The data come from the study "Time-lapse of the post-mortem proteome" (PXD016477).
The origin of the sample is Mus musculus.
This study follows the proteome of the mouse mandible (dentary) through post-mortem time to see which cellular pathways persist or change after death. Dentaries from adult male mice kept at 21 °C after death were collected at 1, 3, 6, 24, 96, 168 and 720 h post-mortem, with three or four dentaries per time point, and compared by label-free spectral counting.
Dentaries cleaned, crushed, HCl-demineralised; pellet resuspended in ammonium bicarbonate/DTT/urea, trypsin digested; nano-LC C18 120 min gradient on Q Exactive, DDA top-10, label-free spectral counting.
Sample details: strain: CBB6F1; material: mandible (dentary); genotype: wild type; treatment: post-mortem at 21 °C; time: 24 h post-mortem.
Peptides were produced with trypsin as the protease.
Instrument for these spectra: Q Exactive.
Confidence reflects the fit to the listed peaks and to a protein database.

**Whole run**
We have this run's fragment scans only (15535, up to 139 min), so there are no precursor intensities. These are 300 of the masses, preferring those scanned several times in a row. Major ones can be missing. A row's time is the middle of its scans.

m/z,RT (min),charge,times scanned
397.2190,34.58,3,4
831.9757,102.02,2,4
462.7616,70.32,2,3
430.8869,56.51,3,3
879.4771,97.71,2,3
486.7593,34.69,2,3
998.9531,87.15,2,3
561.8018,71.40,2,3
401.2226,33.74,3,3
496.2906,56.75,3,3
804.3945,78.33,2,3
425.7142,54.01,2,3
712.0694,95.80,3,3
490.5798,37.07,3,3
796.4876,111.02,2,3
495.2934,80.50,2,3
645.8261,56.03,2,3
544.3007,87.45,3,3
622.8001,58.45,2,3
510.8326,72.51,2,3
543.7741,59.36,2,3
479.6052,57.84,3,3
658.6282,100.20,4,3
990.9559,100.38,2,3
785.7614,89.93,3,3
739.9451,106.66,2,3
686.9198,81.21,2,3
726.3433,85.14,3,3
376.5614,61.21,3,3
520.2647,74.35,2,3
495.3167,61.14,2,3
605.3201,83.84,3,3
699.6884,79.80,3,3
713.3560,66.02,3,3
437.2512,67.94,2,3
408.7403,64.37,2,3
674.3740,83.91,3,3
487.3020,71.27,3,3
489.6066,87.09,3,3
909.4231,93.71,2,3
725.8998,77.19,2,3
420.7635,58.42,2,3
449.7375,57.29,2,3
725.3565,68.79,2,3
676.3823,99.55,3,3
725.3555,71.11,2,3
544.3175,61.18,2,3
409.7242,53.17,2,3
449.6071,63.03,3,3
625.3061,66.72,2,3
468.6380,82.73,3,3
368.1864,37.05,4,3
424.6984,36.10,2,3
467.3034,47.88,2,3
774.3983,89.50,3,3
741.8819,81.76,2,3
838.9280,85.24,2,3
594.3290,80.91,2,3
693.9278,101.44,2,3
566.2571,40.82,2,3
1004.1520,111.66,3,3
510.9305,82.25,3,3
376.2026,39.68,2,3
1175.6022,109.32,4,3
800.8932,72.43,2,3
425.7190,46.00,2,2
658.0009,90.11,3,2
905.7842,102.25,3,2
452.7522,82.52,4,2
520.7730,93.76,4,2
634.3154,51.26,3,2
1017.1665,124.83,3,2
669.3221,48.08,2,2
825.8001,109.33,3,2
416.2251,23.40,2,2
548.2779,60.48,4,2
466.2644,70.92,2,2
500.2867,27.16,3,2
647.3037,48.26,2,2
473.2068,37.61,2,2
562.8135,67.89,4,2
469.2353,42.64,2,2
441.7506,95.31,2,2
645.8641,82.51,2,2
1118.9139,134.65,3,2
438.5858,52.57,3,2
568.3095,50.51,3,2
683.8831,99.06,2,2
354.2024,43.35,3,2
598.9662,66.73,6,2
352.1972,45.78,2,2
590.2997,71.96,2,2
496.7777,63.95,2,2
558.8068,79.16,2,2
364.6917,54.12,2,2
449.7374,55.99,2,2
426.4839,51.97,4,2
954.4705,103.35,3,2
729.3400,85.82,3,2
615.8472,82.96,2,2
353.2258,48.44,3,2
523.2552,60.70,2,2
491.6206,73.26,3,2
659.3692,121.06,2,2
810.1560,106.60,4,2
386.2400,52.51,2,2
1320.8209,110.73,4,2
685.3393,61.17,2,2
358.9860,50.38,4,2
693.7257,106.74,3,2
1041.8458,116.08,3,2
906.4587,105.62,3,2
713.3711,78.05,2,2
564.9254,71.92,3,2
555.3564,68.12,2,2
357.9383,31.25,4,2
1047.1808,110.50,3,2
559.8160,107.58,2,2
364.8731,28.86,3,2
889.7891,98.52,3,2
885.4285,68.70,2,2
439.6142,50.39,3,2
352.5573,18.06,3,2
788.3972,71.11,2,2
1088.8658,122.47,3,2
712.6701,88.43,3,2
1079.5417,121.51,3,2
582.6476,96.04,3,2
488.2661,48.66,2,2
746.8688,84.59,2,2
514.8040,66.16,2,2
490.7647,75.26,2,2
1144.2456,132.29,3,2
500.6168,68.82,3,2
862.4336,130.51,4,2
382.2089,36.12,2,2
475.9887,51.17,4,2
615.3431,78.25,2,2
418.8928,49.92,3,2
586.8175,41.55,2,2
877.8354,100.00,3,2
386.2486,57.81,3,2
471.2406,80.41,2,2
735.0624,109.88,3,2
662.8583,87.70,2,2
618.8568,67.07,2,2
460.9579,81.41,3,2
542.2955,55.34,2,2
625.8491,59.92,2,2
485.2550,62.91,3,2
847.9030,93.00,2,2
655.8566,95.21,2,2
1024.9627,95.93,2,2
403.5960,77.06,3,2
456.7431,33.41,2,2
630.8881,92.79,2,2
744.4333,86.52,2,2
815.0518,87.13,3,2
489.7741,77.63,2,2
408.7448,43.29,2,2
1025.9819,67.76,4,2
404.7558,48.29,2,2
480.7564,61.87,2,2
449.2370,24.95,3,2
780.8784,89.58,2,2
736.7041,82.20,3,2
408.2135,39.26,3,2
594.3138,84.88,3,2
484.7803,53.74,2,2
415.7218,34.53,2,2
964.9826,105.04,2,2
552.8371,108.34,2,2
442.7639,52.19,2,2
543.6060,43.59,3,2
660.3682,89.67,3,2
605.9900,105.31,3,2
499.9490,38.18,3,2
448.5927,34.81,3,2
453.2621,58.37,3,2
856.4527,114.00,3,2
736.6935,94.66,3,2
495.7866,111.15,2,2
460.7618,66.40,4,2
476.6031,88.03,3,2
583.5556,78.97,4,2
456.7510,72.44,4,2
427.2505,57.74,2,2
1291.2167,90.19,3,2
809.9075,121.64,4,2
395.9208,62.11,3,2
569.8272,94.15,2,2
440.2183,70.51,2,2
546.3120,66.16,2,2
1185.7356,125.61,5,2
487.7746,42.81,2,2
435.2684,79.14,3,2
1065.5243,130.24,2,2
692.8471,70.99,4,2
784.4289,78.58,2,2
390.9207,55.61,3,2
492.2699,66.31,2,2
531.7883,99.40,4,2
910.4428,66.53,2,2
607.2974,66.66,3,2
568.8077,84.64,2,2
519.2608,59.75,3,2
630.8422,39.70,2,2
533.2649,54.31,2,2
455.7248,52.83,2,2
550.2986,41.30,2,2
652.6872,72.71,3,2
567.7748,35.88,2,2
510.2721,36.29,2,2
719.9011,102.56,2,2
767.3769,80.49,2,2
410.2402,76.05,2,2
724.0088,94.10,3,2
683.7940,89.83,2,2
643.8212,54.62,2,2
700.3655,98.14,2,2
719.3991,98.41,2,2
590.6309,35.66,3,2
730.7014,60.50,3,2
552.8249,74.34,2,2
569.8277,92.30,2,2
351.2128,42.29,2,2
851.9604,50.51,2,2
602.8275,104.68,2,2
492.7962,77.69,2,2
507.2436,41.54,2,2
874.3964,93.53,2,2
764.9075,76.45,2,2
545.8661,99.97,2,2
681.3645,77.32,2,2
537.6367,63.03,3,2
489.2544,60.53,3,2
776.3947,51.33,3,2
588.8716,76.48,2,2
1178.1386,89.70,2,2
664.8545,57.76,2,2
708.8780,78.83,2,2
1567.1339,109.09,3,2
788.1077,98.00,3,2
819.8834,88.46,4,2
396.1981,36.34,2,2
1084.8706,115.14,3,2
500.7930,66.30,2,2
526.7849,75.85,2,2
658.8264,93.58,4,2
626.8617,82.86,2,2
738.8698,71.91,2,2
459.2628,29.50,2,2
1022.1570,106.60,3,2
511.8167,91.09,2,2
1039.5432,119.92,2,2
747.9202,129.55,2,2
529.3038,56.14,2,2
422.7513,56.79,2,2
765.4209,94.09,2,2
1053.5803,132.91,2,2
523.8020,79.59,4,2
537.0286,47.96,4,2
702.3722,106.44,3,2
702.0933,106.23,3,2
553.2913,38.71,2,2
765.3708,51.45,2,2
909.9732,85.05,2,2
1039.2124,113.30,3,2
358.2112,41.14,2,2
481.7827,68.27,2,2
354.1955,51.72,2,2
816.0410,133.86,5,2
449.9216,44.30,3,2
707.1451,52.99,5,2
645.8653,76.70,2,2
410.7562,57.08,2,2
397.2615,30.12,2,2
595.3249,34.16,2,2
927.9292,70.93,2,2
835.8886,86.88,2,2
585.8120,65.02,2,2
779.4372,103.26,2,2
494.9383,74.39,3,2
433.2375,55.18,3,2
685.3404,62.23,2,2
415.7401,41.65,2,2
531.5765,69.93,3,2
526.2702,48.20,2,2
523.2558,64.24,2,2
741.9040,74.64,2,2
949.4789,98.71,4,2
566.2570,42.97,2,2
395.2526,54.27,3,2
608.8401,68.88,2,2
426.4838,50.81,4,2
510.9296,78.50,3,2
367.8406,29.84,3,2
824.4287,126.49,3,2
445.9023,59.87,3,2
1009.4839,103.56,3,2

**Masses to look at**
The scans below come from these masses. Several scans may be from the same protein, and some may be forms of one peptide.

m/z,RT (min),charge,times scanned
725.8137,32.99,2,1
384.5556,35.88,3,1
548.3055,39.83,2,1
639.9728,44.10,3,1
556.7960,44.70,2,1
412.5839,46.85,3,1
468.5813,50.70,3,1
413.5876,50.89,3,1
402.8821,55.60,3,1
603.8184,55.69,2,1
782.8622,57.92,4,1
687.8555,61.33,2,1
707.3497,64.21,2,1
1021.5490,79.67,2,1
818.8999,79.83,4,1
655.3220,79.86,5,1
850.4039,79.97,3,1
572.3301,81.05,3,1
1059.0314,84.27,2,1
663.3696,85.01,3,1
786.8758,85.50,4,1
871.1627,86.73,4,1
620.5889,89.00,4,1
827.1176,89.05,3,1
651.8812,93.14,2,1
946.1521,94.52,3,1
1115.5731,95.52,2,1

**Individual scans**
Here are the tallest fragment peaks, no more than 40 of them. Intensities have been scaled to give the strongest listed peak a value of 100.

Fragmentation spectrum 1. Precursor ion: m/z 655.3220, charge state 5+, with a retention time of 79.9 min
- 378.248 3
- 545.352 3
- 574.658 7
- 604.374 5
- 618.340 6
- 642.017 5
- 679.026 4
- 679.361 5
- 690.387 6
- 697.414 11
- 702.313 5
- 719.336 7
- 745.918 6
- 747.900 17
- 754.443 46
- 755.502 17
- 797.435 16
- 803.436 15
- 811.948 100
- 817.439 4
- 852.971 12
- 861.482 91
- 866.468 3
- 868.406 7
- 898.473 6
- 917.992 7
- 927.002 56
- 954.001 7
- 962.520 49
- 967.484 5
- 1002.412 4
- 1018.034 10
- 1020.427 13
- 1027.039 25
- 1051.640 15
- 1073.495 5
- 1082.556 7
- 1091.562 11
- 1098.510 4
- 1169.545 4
Plausible peptides:
1. TLNFNEEGDAEEAMVDNWRPAQPLKNRK (99%)
Protein: Carbonic anhydrase 2 (Ca2, P00920)
Fragment assignments:
y13++ 811.948
y14++ 861.482
y15++ 927.002
y16++ 962.520
y17++ 1027.039
y9+ 1051.640
y13-NH3++ 803.436
b9+ 1020.427
y14-NH3++ 852.971
y11++ 697.414
y18++ 1091.562
y17-H2O++ 1018.034
y16-NH3++ 954.001
y14+++ 574.658
y18-H2O++ 1082.556
y15-H2O++ 917.992
b6+ 719.336
y12-NH3++ 745.918
y15+++ 618.340
y10++ 604.374
y16+++ 642.017
b6-NH3+ 702.313
b9-H2O+ 1002.412
y4+ 545.352
y6++ 378.248

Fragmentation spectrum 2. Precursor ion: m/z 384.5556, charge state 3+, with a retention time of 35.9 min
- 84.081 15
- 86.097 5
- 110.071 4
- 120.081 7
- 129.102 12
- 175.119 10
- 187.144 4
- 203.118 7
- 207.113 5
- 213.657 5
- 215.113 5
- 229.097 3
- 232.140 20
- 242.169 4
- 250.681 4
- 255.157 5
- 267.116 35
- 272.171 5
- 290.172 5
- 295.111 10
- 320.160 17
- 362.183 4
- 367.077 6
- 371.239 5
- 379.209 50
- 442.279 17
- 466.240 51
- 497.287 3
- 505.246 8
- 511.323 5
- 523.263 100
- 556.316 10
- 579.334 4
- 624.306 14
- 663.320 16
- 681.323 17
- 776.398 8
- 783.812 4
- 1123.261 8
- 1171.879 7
Plausible peptides:
1. KKTLGTGSFGR (99%)
Protein: cAMP-dependent protein kinase catalytic subunit beta (Prkacb, P68181)
Fragment assignments:
y5+ 523.263
y4+ 466.240
y3+ 379.209
y2+ 232.140
y7-H2O+ 663.320
immonium K-NH3 84.081
y6+ 624.306
b2++ 129.102
y1+ 175.119
y8-H2O+ 776.398
immonium F 120.081
immonium L/I 86.097
b5-NH3+ 511.323
y2-NH3+ 215.113
y3-NH3+ 362.183

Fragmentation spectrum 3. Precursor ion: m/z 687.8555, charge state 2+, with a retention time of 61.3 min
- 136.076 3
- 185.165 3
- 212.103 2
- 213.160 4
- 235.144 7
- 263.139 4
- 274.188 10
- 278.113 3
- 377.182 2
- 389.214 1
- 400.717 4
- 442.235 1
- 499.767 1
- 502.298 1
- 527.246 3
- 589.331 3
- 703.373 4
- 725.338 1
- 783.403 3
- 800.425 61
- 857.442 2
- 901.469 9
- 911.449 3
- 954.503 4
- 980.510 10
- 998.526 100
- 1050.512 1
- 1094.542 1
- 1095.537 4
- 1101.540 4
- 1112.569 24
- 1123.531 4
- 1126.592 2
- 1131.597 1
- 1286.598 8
Plausible peptides:
1. VYNPTPNSLDVR (99%)
Protein: Collagen alpha-1(XII) chain (Col12a1, Q60847)
Fragment assignments:
y9+ 998.526
y7+ 800.425
y10+ 1112.569
y2+ 274.188
y9-H2O+ 980.510
y8+ 901.469
a2+ 235.144
y6+ 703.373
b2+ 263.139
y10-NH3+ 1095.537
y7++ 400.717
PNSLD internal 527.246
immonium Y 136.076
YN internal 278.113
y5+ 589.331
y7-NH3+ 783.403
b3+ 377.182
NP internal 212.103
y9++ 499.767
y3+ 389.214
y8-H2O++ 442.235
y4+ 502.298

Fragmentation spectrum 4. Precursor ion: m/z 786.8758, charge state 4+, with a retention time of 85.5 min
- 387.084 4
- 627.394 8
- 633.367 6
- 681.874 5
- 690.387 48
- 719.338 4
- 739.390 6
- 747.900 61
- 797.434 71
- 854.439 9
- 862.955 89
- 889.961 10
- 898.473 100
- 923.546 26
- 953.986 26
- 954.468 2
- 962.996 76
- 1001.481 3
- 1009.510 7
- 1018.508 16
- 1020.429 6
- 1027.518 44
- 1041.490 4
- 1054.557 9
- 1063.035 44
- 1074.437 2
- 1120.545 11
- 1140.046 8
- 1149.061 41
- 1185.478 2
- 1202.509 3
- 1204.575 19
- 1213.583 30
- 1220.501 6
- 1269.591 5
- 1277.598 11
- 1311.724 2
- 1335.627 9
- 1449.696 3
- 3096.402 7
Against scan 1, the neutral mass is about 128.10 Da lighter. The peaks in common include scan 1's b6+ and b9+. Moved by the same mass, divided by the ion's charge: that scan's y9+ to 923.546 (y8+ here), y11++ to 633.367 (y10++ here), y13++ to 747.900 (y12++ here), y14++ to 797.434 (y13++ here), y15++ to 862.955 (y14++ here).
Plausible peptides:
1. TLNFNEEGDAEEAMVDNWRPAQPLKNR (99%)
Protein: Carbonic anhydrase 2 (Ca2, P00920)
Fragment assignments:
y15++ 898.473
y14++ 862.955
y16++ 962.996
y13++ 797.434
y12++ 747.900
y11++ 690.387
y17++ 1027.518
y18++ 1063.035
y20++ 1149.061
y21++ 1213.583
y8+ 923.546
y16-H2O++ 953.986
y21-H2O++ 1204.575
y17-H2O++ 1018.508
y19++ 1120.545
y15-NH3++ 889.961
y14-NH3++ 854.439
y20-H2O++ 1140.046
y5+ 627.394
y12-NH3++ 739.390
b9+ 1020.429
b11+ 1220.501
y10++ 633.367
y11-NH3++ 681.874
y22-NH3++ 1269.591
b6+ 719.338
b10-NH3+ 1074.437

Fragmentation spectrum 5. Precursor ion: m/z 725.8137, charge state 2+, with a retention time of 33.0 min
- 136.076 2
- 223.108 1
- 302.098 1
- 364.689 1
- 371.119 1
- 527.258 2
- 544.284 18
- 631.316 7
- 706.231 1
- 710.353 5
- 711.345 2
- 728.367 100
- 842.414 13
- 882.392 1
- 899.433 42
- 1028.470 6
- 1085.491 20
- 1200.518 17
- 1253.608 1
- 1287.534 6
Plausible peptides:
1. YSDGEGNPSPSQGR (99%)
Protein: Collagen alpha-1(XII) chain (Col12a1, Q60847)
Fragment assignments:
y7+ 728.367
y9+ 899.433
y11+ 1085.491
y5+ 544.284
y12+ 1200.518
y8+ 842.414
y6+ 631.316
y10+ 1028.470
y13+ 1287.534
y7-H2O+ 710.353
y5-NH3+ 527.258
y7-NH3+ 711.345
immonium Y 136.076
a2+ 223.108
y7++ 364.689
b7-NH3+ 706.231
y9-NH3+ 882.392
DGE internal 302.098

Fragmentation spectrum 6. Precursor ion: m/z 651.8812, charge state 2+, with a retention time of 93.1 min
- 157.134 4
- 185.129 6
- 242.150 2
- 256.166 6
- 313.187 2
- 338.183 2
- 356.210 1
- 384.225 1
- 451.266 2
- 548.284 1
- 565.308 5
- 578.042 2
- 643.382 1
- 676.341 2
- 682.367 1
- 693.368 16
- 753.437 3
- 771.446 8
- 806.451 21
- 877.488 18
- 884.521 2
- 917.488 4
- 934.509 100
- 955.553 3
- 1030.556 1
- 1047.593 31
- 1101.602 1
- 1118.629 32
Plausible peptides:
1. ALALGALQNIRY (99%)
Protein: Collagen alpha-1(XII) chain (Col12a1, Q60847)
Fragment assignments:
y8+ 934.509
y10+ 1118.629
y9+ 1047.593
y6+ 806.451
y7+ 877.488
y5+ 693.368
b3+ 256.166
b2+ 185.129
y4+ 565.308
a2+ 157.134
y8-NH3+ 917.488
LQ internal 242.150
y2+ 338.183
ALQ internal 313.187
y5-NH3+ 676.341
y3+ 451.266
y4-NH3+ 548.284
y10-NH3+ 1101.602

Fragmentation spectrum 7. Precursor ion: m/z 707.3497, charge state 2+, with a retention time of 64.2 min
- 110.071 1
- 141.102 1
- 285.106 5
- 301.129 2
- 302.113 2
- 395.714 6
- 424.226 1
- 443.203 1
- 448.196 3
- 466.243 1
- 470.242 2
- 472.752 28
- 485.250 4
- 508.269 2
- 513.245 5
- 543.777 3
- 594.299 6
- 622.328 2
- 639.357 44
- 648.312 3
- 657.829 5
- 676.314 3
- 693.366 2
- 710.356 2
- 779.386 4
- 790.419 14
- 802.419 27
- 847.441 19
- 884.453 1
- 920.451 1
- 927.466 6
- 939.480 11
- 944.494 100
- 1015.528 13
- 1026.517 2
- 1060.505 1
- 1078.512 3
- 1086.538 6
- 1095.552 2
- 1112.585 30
Plausible peptides:
1. WDPAPGPVQQYR (99%)
Protein: Collagen alpha-1(XII) chain (Col12a1, Q60847)
Fragment assignments:
y8+ 944.494
y10+ 1112.585
y8++ 472.752
y7+ 847.441
y6+ 790.419
y9+ 1015.528
y8-NH3+ 927.466
y4+ 594.299
y6++ 395.714
b2+ 302.113
y5+ 693.366
y10-NH3+ 1095.552
y9++ 508.269
y7++ 424.226
y3+ 466.243

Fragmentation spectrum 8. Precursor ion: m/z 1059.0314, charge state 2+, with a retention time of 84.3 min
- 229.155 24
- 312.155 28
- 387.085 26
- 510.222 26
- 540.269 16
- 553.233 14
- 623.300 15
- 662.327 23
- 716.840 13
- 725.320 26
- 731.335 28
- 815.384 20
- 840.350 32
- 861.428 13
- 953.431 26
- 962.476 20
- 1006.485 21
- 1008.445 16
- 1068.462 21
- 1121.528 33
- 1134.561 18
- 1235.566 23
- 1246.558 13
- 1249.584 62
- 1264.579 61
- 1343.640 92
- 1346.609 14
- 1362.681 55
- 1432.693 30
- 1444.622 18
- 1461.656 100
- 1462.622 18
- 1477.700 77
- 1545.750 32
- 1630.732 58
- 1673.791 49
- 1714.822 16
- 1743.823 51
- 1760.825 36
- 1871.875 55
Plausible peptides:
1. QSPVDIDTATAQHDPALQPL (60%)
Protein: Carbonic anhydrase 2 (Ca2, P00920), if the peptide is right
Fragment assignments:
b14-H2O+ 1461.656
y14+ 1477.700
b16-NH3+ 1630.732
b18-NH3+ 1871.875
y13+ 1362.681
b17-NH3+ 1743.823
b17+ 1760.825
b14-H2O++ 731.335
PVD internal 312.155
b5-NH3+ 510.222
y2+ 229.155
b16-H2O++ 815.384
b14-NH3+ 1462.622
PVDID internal 540.269
b6-NH3+ 623.300
b13-H2O+ 1346.609

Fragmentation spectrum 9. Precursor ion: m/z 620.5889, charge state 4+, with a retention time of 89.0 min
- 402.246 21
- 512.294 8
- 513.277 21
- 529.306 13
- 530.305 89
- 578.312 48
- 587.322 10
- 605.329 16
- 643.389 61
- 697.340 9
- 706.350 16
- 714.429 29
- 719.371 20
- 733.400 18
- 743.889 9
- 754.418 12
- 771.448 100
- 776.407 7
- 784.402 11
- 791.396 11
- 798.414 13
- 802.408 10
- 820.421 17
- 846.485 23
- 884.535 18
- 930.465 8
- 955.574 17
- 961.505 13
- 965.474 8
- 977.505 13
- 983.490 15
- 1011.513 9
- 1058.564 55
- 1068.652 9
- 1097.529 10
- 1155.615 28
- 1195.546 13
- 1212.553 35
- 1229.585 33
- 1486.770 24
Plausible peptides:
1. SEFKLNTYNDKALALGALQNIR (99%)
Protein: Collagen alpha-1(XII) chain (Col12a1, Q60847)
Fragment assignments:
y7+ 771.448
y4+ 530.305
y5+ 643.389
b10+ 1212.553
y6+ 714.429
y3+ 402.246
y4-NH3+ 513.277
b6+ 719.371
y8+ 884.535
y9+ 955.574
b7+ 820.421
b5+ 605.329
b12++ 706.350
b8+ 983.490
b14++ 798.414
y7-NH3+ 754.418
b5-H2O+ 587.322
b7-H2O+ 802.408
b9+ 1097.529
y10+ 1068.652
b12-H2O++ 697.340
y4-H2O+ 512.294
b8-H2O+ 965.474

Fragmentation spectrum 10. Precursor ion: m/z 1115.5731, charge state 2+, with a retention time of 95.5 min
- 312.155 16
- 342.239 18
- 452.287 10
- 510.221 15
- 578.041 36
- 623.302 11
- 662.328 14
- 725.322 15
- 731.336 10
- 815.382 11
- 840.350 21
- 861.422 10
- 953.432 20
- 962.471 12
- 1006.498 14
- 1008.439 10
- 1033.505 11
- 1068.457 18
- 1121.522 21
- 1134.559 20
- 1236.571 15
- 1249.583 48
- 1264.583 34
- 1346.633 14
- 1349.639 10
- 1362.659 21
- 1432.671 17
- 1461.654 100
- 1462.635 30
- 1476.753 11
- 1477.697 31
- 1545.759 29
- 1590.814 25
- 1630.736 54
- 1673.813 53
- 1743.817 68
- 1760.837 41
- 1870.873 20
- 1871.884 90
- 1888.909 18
Plausible peptides:
1. QSPVDIDTATAQHDPALQPLL (60%)
Protein: Carbonic anhydrase 2 (Ca2, P00920), if the peptide is right
Fragment assignments:
b14-H2O+ 1461.654
b18-NH3+ 1871.884
b17-NH3+ 1743.817
b16-NH3+ 1630.736
b17+ 1760.837
b14-NH3+ 1462.635
y15+ 1590.814
b18-H2O+ 1870.873
b18+ 1888.909
y3+ 342.239
PVD internal 312.155
b5-NH3+ 510.221
b13-H2O+ 1346.633
b6-NH3+ 623.302
b16-H2O++ 815.382
y4-H2O+ 452.287
b14-H2O++ 731.336

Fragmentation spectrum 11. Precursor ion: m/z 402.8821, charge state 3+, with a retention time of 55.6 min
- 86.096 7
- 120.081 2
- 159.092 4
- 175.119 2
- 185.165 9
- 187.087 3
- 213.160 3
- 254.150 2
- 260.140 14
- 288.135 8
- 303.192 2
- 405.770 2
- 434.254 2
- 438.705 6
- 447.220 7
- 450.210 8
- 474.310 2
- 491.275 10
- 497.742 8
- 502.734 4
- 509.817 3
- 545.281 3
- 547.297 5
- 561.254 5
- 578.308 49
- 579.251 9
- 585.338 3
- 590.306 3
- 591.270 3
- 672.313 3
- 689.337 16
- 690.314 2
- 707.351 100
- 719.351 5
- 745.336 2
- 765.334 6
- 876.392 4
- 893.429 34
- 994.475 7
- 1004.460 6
Plausible peptides:
1. VLTWESGMRK (99%)
Protein: Collagen alpha-1(XII) chain (Col12a1, Q60847)
Fragment assignments:
y6+ 707.351
y5+ 578.308
y7+ 893.429
y6-H2O+ 689.337
TW-CO internal 260.140
y4+ 491.275
a2+ 185.165
TW internal 288.135
y8++ 497.742
immonium L/I 86.096
y7++ 447.220
y8+ 994.475
y7-NH3++ 438.705
immonium W 159.092
y9-H2O++ 545.281
b2+ 213.160
y3+ 434.254

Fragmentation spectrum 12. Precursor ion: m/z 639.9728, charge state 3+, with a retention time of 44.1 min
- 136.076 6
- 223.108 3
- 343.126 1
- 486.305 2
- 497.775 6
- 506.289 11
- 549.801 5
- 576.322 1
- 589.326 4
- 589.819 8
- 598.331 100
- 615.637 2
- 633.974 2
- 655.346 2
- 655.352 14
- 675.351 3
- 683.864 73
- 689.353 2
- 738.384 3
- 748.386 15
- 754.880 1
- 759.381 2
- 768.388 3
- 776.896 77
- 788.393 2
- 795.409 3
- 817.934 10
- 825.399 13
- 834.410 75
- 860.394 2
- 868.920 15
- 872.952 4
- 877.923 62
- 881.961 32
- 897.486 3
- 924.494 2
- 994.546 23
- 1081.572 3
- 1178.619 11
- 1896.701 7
Plausible peptides:
1. YSDGEGNPSPSQGRTLPR (99%)
Protein: Collagen alpha-1(XII) chain (Col12a1, Q60847)
Fragment assignments:
y11++ 598.331
y15++ 776.896
y16++ 834.410
y13++ 683.864
y17++ 877.923
y9-NH3+ 994.546
y14++ 748.386
y17-H2O++ 868.920
y12++ 655.352
y16-H2O++ 825.399
y11-NH3+ 1178.619
y9++ 506.289
y11-NH3++ 589.819
y9-NH3++ 497.775
immonium Y 136.076
y10++ 549.801
y11-H2O++ 589.326
y13-NH3++ 675.351
y10-NH3+ 1081.572
a2+ 223.108
y15-NH3++ 768.388
y8-NH3+ 897.486
parent-H2O+++ 633.974
y4+ 486.305

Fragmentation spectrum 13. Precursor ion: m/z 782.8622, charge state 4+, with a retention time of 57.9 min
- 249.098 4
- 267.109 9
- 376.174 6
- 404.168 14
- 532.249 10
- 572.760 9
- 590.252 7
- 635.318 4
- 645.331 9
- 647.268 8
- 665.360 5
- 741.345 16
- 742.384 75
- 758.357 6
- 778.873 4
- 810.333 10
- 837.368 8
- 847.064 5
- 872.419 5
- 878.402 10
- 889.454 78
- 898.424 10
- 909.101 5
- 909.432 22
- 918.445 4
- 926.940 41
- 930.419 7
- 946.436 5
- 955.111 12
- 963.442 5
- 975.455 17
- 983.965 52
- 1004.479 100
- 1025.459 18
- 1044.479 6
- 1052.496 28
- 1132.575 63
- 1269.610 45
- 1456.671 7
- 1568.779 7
Plausible peptides:
1. (+42.01)-SHHWGYSKHNGPENWHKDFPIANGDR (99%)
Protein: Carbonic anhydrase 2 (Ca2, P00920)
Fragment assignments:
y9+ 1004.479
y8+ 889.454
y7+ 742.384
y10+ 1132.575
y17++ 983.965
y16++ 926.940
y18++ 1052.496
b8+ 1025.459
y17-NH3++ 975.455
b3+ 404.168
b6+ 810.333
y15++ 898.424
y5+ 532.249
b9-H2O++ 572.760
b2+ 267.109
y6+ 645.331
b14++ 837.368
b5+ 647.268
b4+ 590.252
a3+ 376.174
y23+++ 909.101
y8-NH3+ 872.419
y22+++ 847.064
b2-H2O+ 249.098
y11++ 635.318

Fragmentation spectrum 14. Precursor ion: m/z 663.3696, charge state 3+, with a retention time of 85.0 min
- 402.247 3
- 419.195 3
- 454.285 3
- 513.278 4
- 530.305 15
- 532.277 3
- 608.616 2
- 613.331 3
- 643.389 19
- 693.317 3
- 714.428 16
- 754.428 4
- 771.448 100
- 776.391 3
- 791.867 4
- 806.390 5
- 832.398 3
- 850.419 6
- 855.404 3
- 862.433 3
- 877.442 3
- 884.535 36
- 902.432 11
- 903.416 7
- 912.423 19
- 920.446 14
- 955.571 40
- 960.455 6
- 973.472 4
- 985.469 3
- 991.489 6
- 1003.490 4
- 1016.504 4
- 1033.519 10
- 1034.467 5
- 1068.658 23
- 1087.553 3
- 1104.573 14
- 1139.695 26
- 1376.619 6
Relative to scan 9, the neutral mass is about 491.24 Da lighter. The peaks in common include scan 9's y3+, y4+, y5+, y6+, y7+, y8+, y9+ and y10+.
Plausible peptides:
1. LNTYNDKALALGALQNIR (99%)
Protein: Collagen alpha-1(XII) chain (Col12a1, Q60847)
Fragment assignments:
y7+ 771.448
y9+ 955.571
y8+ 884.535
y11+ 1139.695
y10+ 1068.658
y5+ 643.389
y6+ 714.428
y4+ 530.305
b8+ 920.446
b10+ 1104.573
b8-H2O+ 902.432
b8-NH3+ 903.416
b9-NH3+ 1016.504
y4-NH3+ 513.278
y7-NH3+ 754.428
y3+ 402.247
b10-NH3+ 1087.553

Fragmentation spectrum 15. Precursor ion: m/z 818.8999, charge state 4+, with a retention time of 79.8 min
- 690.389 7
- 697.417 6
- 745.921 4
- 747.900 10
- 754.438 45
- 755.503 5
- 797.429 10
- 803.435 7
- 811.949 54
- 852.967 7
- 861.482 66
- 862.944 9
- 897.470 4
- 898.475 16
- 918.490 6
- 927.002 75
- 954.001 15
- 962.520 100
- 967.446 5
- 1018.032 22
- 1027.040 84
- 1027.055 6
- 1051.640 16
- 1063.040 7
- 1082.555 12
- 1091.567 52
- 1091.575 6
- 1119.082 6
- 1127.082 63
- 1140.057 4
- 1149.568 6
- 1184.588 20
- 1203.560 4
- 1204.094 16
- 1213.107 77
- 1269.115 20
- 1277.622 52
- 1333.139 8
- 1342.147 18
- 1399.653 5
The same neutral mass as scan 1, in a different charge state and at about the same time. The peaks in common include scan 1's y9+, y11++, y13++, y14++, y15++, y16++, y17++ and y18++.
Plausible peptides:
1. TLNFNEEGDAEEAMVDNWRPAQPLKNRK (99%)
Protein: Carbonic anhydrase 2 (Ca2, P00920)
Fragment assignments:
y16++ 962.520
y17++ 1027.040
y21++ 1213.107
y15++ 927.002
y14++ 861.482
y19++ 1127.082
y13++ 811.949
y22++ 1277.622
y18++ 1091.567
y12++ 754.438
y17-H2O++ 1018.032
y20++ 1184.588
y22-NH3++ 1269.115
y23++ 1342.147
y21-H2O++ 1204.094
y9+ 1051.640
y16-NH3++ 954.001
y18-H2O++ 1082.555
y23-H2O++ 1333.139
y14-NH3++ 852.967
y13-NH3++ 803.435
y11++ 697.417
y15-NH3++ 918.490
y12-NH3++ 745.921

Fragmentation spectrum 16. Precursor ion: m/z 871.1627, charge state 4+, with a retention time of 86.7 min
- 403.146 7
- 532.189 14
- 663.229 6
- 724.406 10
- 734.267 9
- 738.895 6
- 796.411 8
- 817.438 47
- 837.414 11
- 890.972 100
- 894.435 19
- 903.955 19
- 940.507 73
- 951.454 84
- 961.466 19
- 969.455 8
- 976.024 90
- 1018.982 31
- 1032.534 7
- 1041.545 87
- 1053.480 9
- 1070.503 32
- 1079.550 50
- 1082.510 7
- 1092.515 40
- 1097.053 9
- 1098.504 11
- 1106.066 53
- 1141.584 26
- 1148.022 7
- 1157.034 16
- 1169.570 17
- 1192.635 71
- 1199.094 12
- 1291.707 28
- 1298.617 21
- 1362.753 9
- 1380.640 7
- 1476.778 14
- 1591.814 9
Plausible peptides:
1. SIVNNGHSFNVEFDDSQDNAVLKGGPLSDSYR (99%)
Protein: Carbonic anhydrase 2 (Ca2, P00920)
Fragment assignments:
y9+ 951.454
y11+ 1192.635
y10+ 1079.550
y20++ 1092.515
b10+ 1070.503
y19++ 1018.982
y12+ 1291.707
a11+ 1141.584
b12+ 1298.617
y17++ 903.955
y8+ 894.435
y18++ 961.466
b11+ 1169.570
y21++ 1157.034
y14+ 1476.778
y7+ 837.414
y15+ 1591.814
y13+ 1362.753
b10-NH3+ 1053.480
y15++ 796.411
y25++ 1380.640
y21-H2O++ 1148.022
y14++ 738.895

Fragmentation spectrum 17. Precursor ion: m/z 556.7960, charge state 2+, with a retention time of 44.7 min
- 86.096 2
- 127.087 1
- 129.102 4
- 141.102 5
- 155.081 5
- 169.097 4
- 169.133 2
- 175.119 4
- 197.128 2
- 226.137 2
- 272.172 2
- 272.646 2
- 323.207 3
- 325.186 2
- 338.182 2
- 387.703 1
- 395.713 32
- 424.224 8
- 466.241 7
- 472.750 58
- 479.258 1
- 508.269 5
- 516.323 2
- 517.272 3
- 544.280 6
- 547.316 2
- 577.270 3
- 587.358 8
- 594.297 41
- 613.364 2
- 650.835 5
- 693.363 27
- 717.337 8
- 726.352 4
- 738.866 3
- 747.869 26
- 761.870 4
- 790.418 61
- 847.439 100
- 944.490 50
Compared with scan 7, this peptide measures about 301.11 Da lighter. Recurring here: scan 7's y5+, y6+, y6++, y7+, y7++, y8+, y8++ and y9++.
Plausible peptides:
1. PAPGPVQQYR (99%)
Protein: Collagen alpha-1(XII) chain (Col12a1, Q60847)
Fragment assignments:
y7+ 847.439
y6+ 790.418
y8++ 472.750
y8+ 944.490
y4+ 594.297
y6++ 395.713
y5+ 693.363
y7++ 424.224
y3+ 466.241
a2+ 141.102
y9++ 508.269
PG internal 155.081
b2+ 169.097
y1+ 175.119
y4-NH3+ 577.270
y2+ 338.182
PV-CO internal 169.133
PV internal 197.128
PVQ internal 325.186
PGPVQ internal 479.258
PG-CO internal 127.087

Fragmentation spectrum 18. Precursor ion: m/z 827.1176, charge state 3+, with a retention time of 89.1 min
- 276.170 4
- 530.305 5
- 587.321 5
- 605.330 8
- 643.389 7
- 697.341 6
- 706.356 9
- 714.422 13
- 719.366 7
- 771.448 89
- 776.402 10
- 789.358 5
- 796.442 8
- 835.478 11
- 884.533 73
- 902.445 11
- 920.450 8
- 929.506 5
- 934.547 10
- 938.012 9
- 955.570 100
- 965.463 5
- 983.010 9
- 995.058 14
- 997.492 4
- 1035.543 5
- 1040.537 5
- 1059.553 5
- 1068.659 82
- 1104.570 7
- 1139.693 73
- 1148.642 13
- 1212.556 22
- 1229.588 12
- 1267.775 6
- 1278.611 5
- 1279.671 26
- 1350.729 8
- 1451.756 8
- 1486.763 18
The same neutral mass as scan 9, at another charge and at about the same time. Shared peaks include scan 9's b10+, y4+, y5+, y6+, y7+, y8+, y9+ and y10+.
Plausible peptides:
1. SEFKLNTYNDKALALGALQNIR (99%)
Protein: Collagen alpha-1(XII) chain (Col12a1, Q60847)
Fragment assignments:
y9+ 955.570
y7+ 771.448
y10+ 1068.659
y11+ 1139.693
y8+ 884.533
b10+ 1212.556
y6+ 714.422
y17++ 938.012
b5+ 605.330
y5+ 643.389
b6+ 719.366
y12+ 1267.775
b12-H2O++ 697.341
b5-H2O+ 587.321
y4+ 530.305
y17-NH3++ 929.506
FK internal 276.170

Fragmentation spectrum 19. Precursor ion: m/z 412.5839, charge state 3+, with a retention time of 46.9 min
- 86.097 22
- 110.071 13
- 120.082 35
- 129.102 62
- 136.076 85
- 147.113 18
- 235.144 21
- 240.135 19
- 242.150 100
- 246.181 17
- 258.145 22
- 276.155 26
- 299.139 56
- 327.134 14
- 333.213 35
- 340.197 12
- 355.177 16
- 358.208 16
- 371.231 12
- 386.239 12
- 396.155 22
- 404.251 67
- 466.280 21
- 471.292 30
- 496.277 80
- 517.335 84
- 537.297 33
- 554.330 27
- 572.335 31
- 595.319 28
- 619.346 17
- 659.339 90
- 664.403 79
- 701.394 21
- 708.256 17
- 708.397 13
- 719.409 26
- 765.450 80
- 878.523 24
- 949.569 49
Plausible peptides:
1. TGKALTFIKEK (99%)
Protein: Collagen alpha-1(XII) chain (Col12a1, Q60847)
Fragment assignments:
y4+ 517.335
y6+ 765.450
y5+ 664.403
y3+ 404.251
y1-H2O+ 129.102
y8+ 949.569
immonium F 120.082
b6+ 572.335
b5+ 471.292
b6-H2O+ 554.330
y2+ 276.155
b7+ 719.409
immonium L/I 86.097
y2-H2O+ 258.145
b7-H2O+ 701.394
y8-H2O++ 466.280
y1+ 147.113
b4+ 358.208
y3-H2O+ 386.239
b4-H2O+ 340.197
IKE internal 371.231

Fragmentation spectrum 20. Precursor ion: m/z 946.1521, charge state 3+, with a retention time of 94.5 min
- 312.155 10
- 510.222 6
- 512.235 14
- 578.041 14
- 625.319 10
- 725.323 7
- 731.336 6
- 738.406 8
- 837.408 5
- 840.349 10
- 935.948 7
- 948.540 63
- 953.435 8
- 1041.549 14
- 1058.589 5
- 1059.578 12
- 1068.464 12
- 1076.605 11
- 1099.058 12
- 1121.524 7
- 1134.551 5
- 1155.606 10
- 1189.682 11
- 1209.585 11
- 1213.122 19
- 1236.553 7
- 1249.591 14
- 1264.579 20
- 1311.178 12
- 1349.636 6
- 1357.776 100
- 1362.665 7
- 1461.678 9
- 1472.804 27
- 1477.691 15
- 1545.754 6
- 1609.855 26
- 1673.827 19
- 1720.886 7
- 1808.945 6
Plausible peptides:
1. QSPVDIDTATAQHDPALQPLLISYDK (99%)
Protein: Carbonic anhydrase 2 (Ca2, P00920)
Fragment assignments:
y12+ 1357.776
y8+ 948.540
y13+ 1472.804
y14+ 1609.855
y22++ 1213.122
y19++ 1041.549
y4+ 512.235
y24++ 1311.178
y20++ 1099.058
y9-NH3+ 1059.578
b12-H2O+ 1209.585
y10+ 1189.682
y9+ 1076.605
y21++ 1155.606
y5+ 625.319
PVD internal 312.155
b14-H2O+ 1461.678
y6+ 738.406
y15-NH3+ 1720.886
b18-H2O++ 935.948
b14-H2O++ 731.336
b5-NH3+ 510.222
y16+ 1808.945
y9-H2O+ 1058.589

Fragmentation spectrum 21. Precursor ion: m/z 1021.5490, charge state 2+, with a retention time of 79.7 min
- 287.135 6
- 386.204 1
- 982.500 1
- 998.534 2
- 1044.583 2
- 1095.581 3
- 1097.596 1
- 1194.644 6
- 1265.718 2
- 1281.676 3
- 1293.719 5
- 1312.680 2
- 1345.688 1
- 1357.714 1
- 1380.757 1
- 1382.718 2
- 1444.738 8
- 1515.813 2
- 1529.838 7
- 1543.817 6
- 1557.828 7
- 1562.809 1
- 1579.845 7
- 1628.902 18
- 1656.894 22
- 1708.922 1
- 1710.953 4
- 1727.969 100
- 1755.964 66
Plausible peptides:
1. IVYSPVAGTRPSESIVVPGN (90%)
Protein: Collagen alpha-1(XII) chain (Col12a1, Q60847)
Fragment assignments:
a17+ 1727.969
b17+ 1755.964
b16+ 1656.894
a16+ 1628.902
b14+ 1444.738
b15+ 1557.828
a15+ 1529.838
y16+ 1579.845
y3+ 287.135
b10+ 1044.583
y13+ 1312.680
b13+ 1357.714
y4+ 386.204
y16-NH3+ 1562.809

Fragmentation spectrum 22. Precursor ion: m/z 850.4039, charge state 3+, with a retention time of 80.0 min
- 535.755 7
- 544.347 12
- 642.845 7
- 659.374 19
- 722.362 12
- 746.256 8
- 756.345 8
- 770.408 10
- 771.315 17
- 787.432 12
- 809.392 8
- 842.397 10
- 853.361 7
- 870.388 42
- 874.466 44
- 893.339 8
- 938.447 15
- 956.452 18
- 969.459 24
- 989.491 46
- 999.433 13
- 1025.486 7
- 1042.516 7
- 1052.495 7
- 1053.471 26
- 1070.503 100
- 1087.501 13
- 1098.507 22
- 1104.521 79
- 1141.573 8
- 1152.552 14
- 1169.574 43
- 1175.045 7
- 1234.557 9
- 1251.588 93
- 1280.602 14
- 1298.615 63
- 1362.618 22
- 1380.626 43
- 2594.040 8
Against scan 16, the neutral mass is about 932.43 Da lighter. Recurring here: that scan's b10+, b11+ and b12+. Moved by the same mass: that scan's y14+ to 544.347 (y5+ here), y15+ to 659.374 (y6+ here).
Plausible peptides:
1. SIVNNGHSFNVEFDDSQDNAVLK (99%)
Protein: Carbonic anhydrase 2 (Ca2, P00920)
Fragment assignments:
b10+ 1070.503
y11+ 1251.588
y10+ 1104.521
b12+ 1298.615
y9+ 989.491
y8+ 874.466
y12+ 1380.626
b11+ 1169.574
b10-NH3+ 1053.471
y12-H2O+ 1362.618
y6+ 659.374
b9+ 956.452
b9-H2O+ 938.447
b12-H2O+ 1280.602
b11-NH3+ 1152.552
y10-NH3+ 1087.501
y7+ 787.432
b7+ 722.362
y5+ 544.347
y7-NH3+ 770.408
y11-NH3+ 1234.557
a11+ 1141.573
b8+ 809.392
b10-H2O+ 1052.495
a10+ 1042.516
b10++ 535.755
y21++ 1175.045

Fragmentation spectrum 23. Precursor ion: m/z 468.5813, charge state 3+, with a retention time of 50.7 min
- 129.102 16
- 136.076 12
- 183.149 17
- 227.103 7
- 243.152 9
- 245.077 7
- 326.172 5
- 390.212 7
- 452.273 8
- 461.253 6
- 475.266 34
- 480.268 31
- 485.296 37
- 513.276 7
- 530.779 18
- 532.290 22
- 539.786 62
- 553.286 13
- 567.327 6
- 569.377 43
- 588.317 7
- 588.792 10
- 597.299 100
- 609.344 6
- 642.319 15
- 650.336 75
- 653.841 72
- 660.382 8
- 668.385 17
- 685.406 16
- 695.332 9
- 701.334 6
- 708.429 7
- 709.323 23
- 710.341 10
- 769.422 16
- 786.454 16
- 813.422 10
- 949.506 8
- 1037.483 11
Plausible peptides:
1. PIDEYTTVPGRR (99%)
Protein: Collagen alpha-1(XII) chain (Col12a1, Q60847)
Fragment assignments:
y10++ 597.299
y11++ 653.841
y9++ 539.786
y4+ 485.296
y8++ 475.266
y9-H2O++ 530.779
a2+ 183.149
y6-NH3+ 668.385
y6+ 685.406
y7+ 786.454
y7-NH3+ 769.422
immonium Y 136.076
y10-NH3++ 588.792
y4++ 243.152
y8+ 949.506
DE internal 245.077
y5-NH3+ 567.327
b3+ 326.172

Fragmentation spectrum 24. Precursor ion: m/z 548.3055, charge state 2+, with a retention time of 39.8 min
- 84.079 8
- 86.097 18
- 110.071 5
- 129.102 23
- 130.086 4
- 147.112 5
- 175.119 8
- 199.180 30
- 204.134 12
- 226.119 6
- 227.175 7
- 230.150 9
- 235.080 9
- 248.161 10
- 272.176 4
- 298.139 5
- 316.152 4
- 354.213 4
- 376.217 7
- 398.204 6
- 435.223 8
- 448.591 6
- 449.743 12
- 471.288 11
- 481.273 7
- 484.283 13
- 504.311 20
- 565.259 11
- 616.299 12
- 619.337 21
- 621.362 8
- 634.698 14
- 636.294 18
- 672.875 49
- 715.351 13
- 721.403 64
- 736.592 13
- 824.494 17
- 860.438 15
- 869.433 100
Plausible peptides:
1. LISYDKAASK (99%)
Protein: Carbonic anhydrase 2 (Ca2, P00920)
Fragment assignments:
y8+ 869.433
a2+ 199.180
y1-H2O+ 129.102
y6+ 619.337
y5+ 504.311
immonium L/I 86.097
y8++ 435.223
b2+ 227.175
y4+ 376.217
y1+ 147.112
y1-NH3+ 130.086

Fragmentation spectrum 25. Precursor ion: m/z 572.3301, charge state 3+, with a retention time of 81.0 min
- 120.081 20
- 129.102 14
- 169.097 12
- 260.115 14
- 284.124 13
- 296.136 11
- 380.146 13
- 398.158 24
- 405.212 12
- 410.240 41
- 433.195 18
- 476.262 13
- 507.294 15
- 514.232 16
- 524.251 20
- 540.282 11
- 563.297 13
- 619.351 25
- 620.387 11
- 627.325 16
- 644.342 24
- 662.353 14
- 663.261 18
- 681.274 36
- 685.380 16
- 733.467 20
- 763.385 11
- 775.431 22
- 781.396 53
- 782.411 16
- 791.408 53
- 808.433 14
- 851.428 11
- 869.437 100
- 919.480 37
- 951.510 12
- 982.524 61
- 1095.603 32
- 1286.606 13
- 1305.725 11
Plausible peptides:
1. PALQPLLISYDKAASK (99%)
Protein: Carbonic anhydrase 2 (Ca2, P00920)
Fragment assignments:
y8+ 869.437
y9+ 982.524
b4+ 410.240
y10+ 1095.603
y6+ 619.351
b7+ 733.467
y7+ 782.411
b5+ 507.294
y1-H2O+ 129.102
b2+ 169.097
b6+ 620.387
y8-H2O+ 851.428
y12+ 1305.725

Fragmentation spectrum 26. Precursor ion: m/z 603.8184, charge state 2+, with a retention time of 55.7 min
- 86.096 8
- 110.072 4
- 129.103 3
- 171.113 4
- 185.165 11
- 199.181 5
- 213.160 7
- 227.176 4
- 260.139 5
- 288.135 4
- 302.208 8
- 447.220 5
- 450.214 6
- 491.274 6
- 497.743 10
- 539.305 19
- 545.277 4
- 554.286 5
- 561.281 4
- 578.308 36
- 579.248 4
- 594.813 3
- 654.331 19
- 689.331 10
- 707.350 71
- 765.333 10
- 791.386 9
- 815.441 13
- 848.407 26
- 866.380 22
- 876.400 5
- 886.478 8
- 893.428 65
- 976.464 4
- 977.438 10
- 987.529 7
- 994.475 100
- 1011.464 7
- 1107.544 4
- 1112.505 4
The same neutral mass as scan 11, at another charge and at about the same time. Recurring here: scan 11's b2+, y4+, y5+, y6+, y7+, y7++, y8+ and y8++.
Plausible peptides:
1. VLTWESGMRK (99%)
Protein: Collagen alpha-1(XII) chain (Col12a1, Q60847)
Fragment assignments:
y8+ 994.475
y6+ 707.350
y7+ 893.428
y5+ 578.308
a2+ 185.165
y8++ 497.743
y6-H2O+ 689.331
y8-NH3+ 977.438
immonium L/I 86.096
b2+ 213.160
y4+ 491.274
TW-CO internal 260.139
y9++ 554.286
y7++ 447.220
y7-NH3+ 876.400
TW internal 288.135
y9-H2O++ 545.277
y8-H2O+ 976.464
y5-NH3+ 561.281
parent-H2O++ 594.813
y1-H2O+ 129.103

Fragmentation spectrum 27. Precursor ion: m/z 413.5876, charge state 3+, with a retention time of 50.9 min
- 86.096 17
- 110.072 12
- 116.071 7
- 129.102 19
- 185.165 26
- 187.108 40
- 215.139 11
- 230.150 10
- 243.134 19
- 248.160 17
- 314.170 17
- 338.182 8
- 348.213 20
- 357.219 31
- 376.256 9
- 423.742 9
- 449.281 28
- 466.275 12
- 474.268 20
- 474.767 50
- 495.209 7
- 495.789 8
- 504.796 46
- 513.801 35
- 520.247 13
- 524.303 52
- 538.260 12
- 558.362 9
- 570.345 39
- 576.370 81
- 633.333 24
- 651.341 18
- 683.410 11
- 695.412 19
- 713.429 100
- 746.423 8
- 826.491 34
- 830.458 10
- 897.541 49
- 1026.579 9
Plausible peptides:
1. VLEALHSIKTK (99%)
Protein: Carbonic anhydrase 2 (Ca2, P00920)
Fragment assignments:
y6+ 713.429
y5+ 576.370
y8+ 897.541
y9-H2O++ 504.796
y10++ 570.345
y9++ 513.801
y6++ 357.219
y8++ 449.281
a2+ 185.165
y6-H2O++ 348.213
y6-H2O+ 695.412
LE internal 243.134
y1-H2O+ 129.102
y2+ 248.160
LEA internal 314.170
immonium L/I 86.096
HSIK internal 466.275
immonium H 110.072
LE-CO internal 215.139
y2-H2O+ 230.150
y3+ 376.256
y5-H2O+ 558.362
LHS internal 338.182
y2-NH3++ 116.071

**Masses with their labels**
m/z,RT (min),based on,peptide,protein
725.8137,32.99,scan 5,YSDGEGNPSPSQGR,Col12a1
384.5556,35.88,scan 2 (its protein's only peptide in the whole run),KKTLGTGSFGR,Prkacb (rests on one peptide)
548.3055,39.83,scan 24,LISYDKAASK,Ca2
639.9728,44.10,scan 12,YSDGEGNPSPSQGRTLPR,Col12a1
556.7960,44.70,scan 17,PAPGPVQQYR,Col12a1
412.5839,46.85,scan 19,TGKALTFIKEK,Col12a1
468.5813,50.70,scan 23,PIDEYTTVPGRR,Col12a1
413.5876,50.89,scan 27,VLEALHSIKTK,Ca2
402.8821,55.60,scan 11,VLTWESGMRK,Col12a1
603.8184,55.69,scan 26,VLTWESGMRK,Col12a1
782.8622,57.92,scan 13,(+42.01)-SHHWGYSKHNGPENWHKDFPIANGDR,Ca2
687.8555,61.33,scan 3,VYNPTPNSLDVR,Col12a1
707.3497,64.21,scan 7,WDPAPGPVQQYR,Col12a1
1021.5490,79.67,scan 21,IVYSPVAGTRPSESIVVPGN,Col12a1
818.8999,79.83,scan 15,TLNFNEEGDAEEAMVDNWRPAQPLKNRK,Ca2
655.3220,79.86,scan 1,TLNFNEEGDAEEAMVDNWRPAQPLKNRK,Ca2
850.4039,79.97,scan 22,SIVNNGHSFNVEFDDSQDNAVLK,Ca2
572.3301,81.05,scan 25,PALQPLLISYDKAASK,Ca2
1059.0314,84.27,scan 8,QSPVDIDTATAQHDPALQPL (uncertain),"Ca2, if the peptide is right"
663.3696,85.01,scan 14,LNTYNDKALALGALQNIR,Col12a1
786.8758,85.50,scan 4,TLNFNEEGDAEEAMVDNWRPAQPLKNR,Ca2
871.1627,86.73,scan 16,SIVNNGHSFNVEFDDSQDNAVLKGGPLSDSYR,Ca2
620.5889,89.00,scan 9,SEFKLNTYNDKALALGALQNIR,Col12a1
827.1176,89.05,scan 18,SEFKLNTYNDKALALGALQNIR,Col12a1
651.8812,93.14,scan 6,ALALGALQNIRY,Col12a1
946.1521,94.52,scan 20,QSPVDIDTATAQHDPALQPLLISYDK,Ca2
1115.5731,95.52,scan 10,QSPVDIDTATAQHDPALQPLL (uncertain),"Ca2, if the peptide is right"

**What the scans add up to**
- Scans 1, 4, 13, 15, 16, 20, 22, 24, 25 and 27: 9 peptides of Carbonic anhydrase 2 (Ca2, P00920). These scans cover residues 2-89, 159-169 and 227-254 of its 260 residues. Scans 8 and 10 may belong here too.
- Scans 3, 5, 6, 7, 9, 11, 12, 14, 17, 18, 19, 21, 23 and 26: 12 peptides of Collagen alpha-1(XII) chain (Col12a1, Q60847). These scans cover residues 1944-1987, 2010-2027, 2068-2079, 2376-2398 and 2405-2425 of its 3120 residues.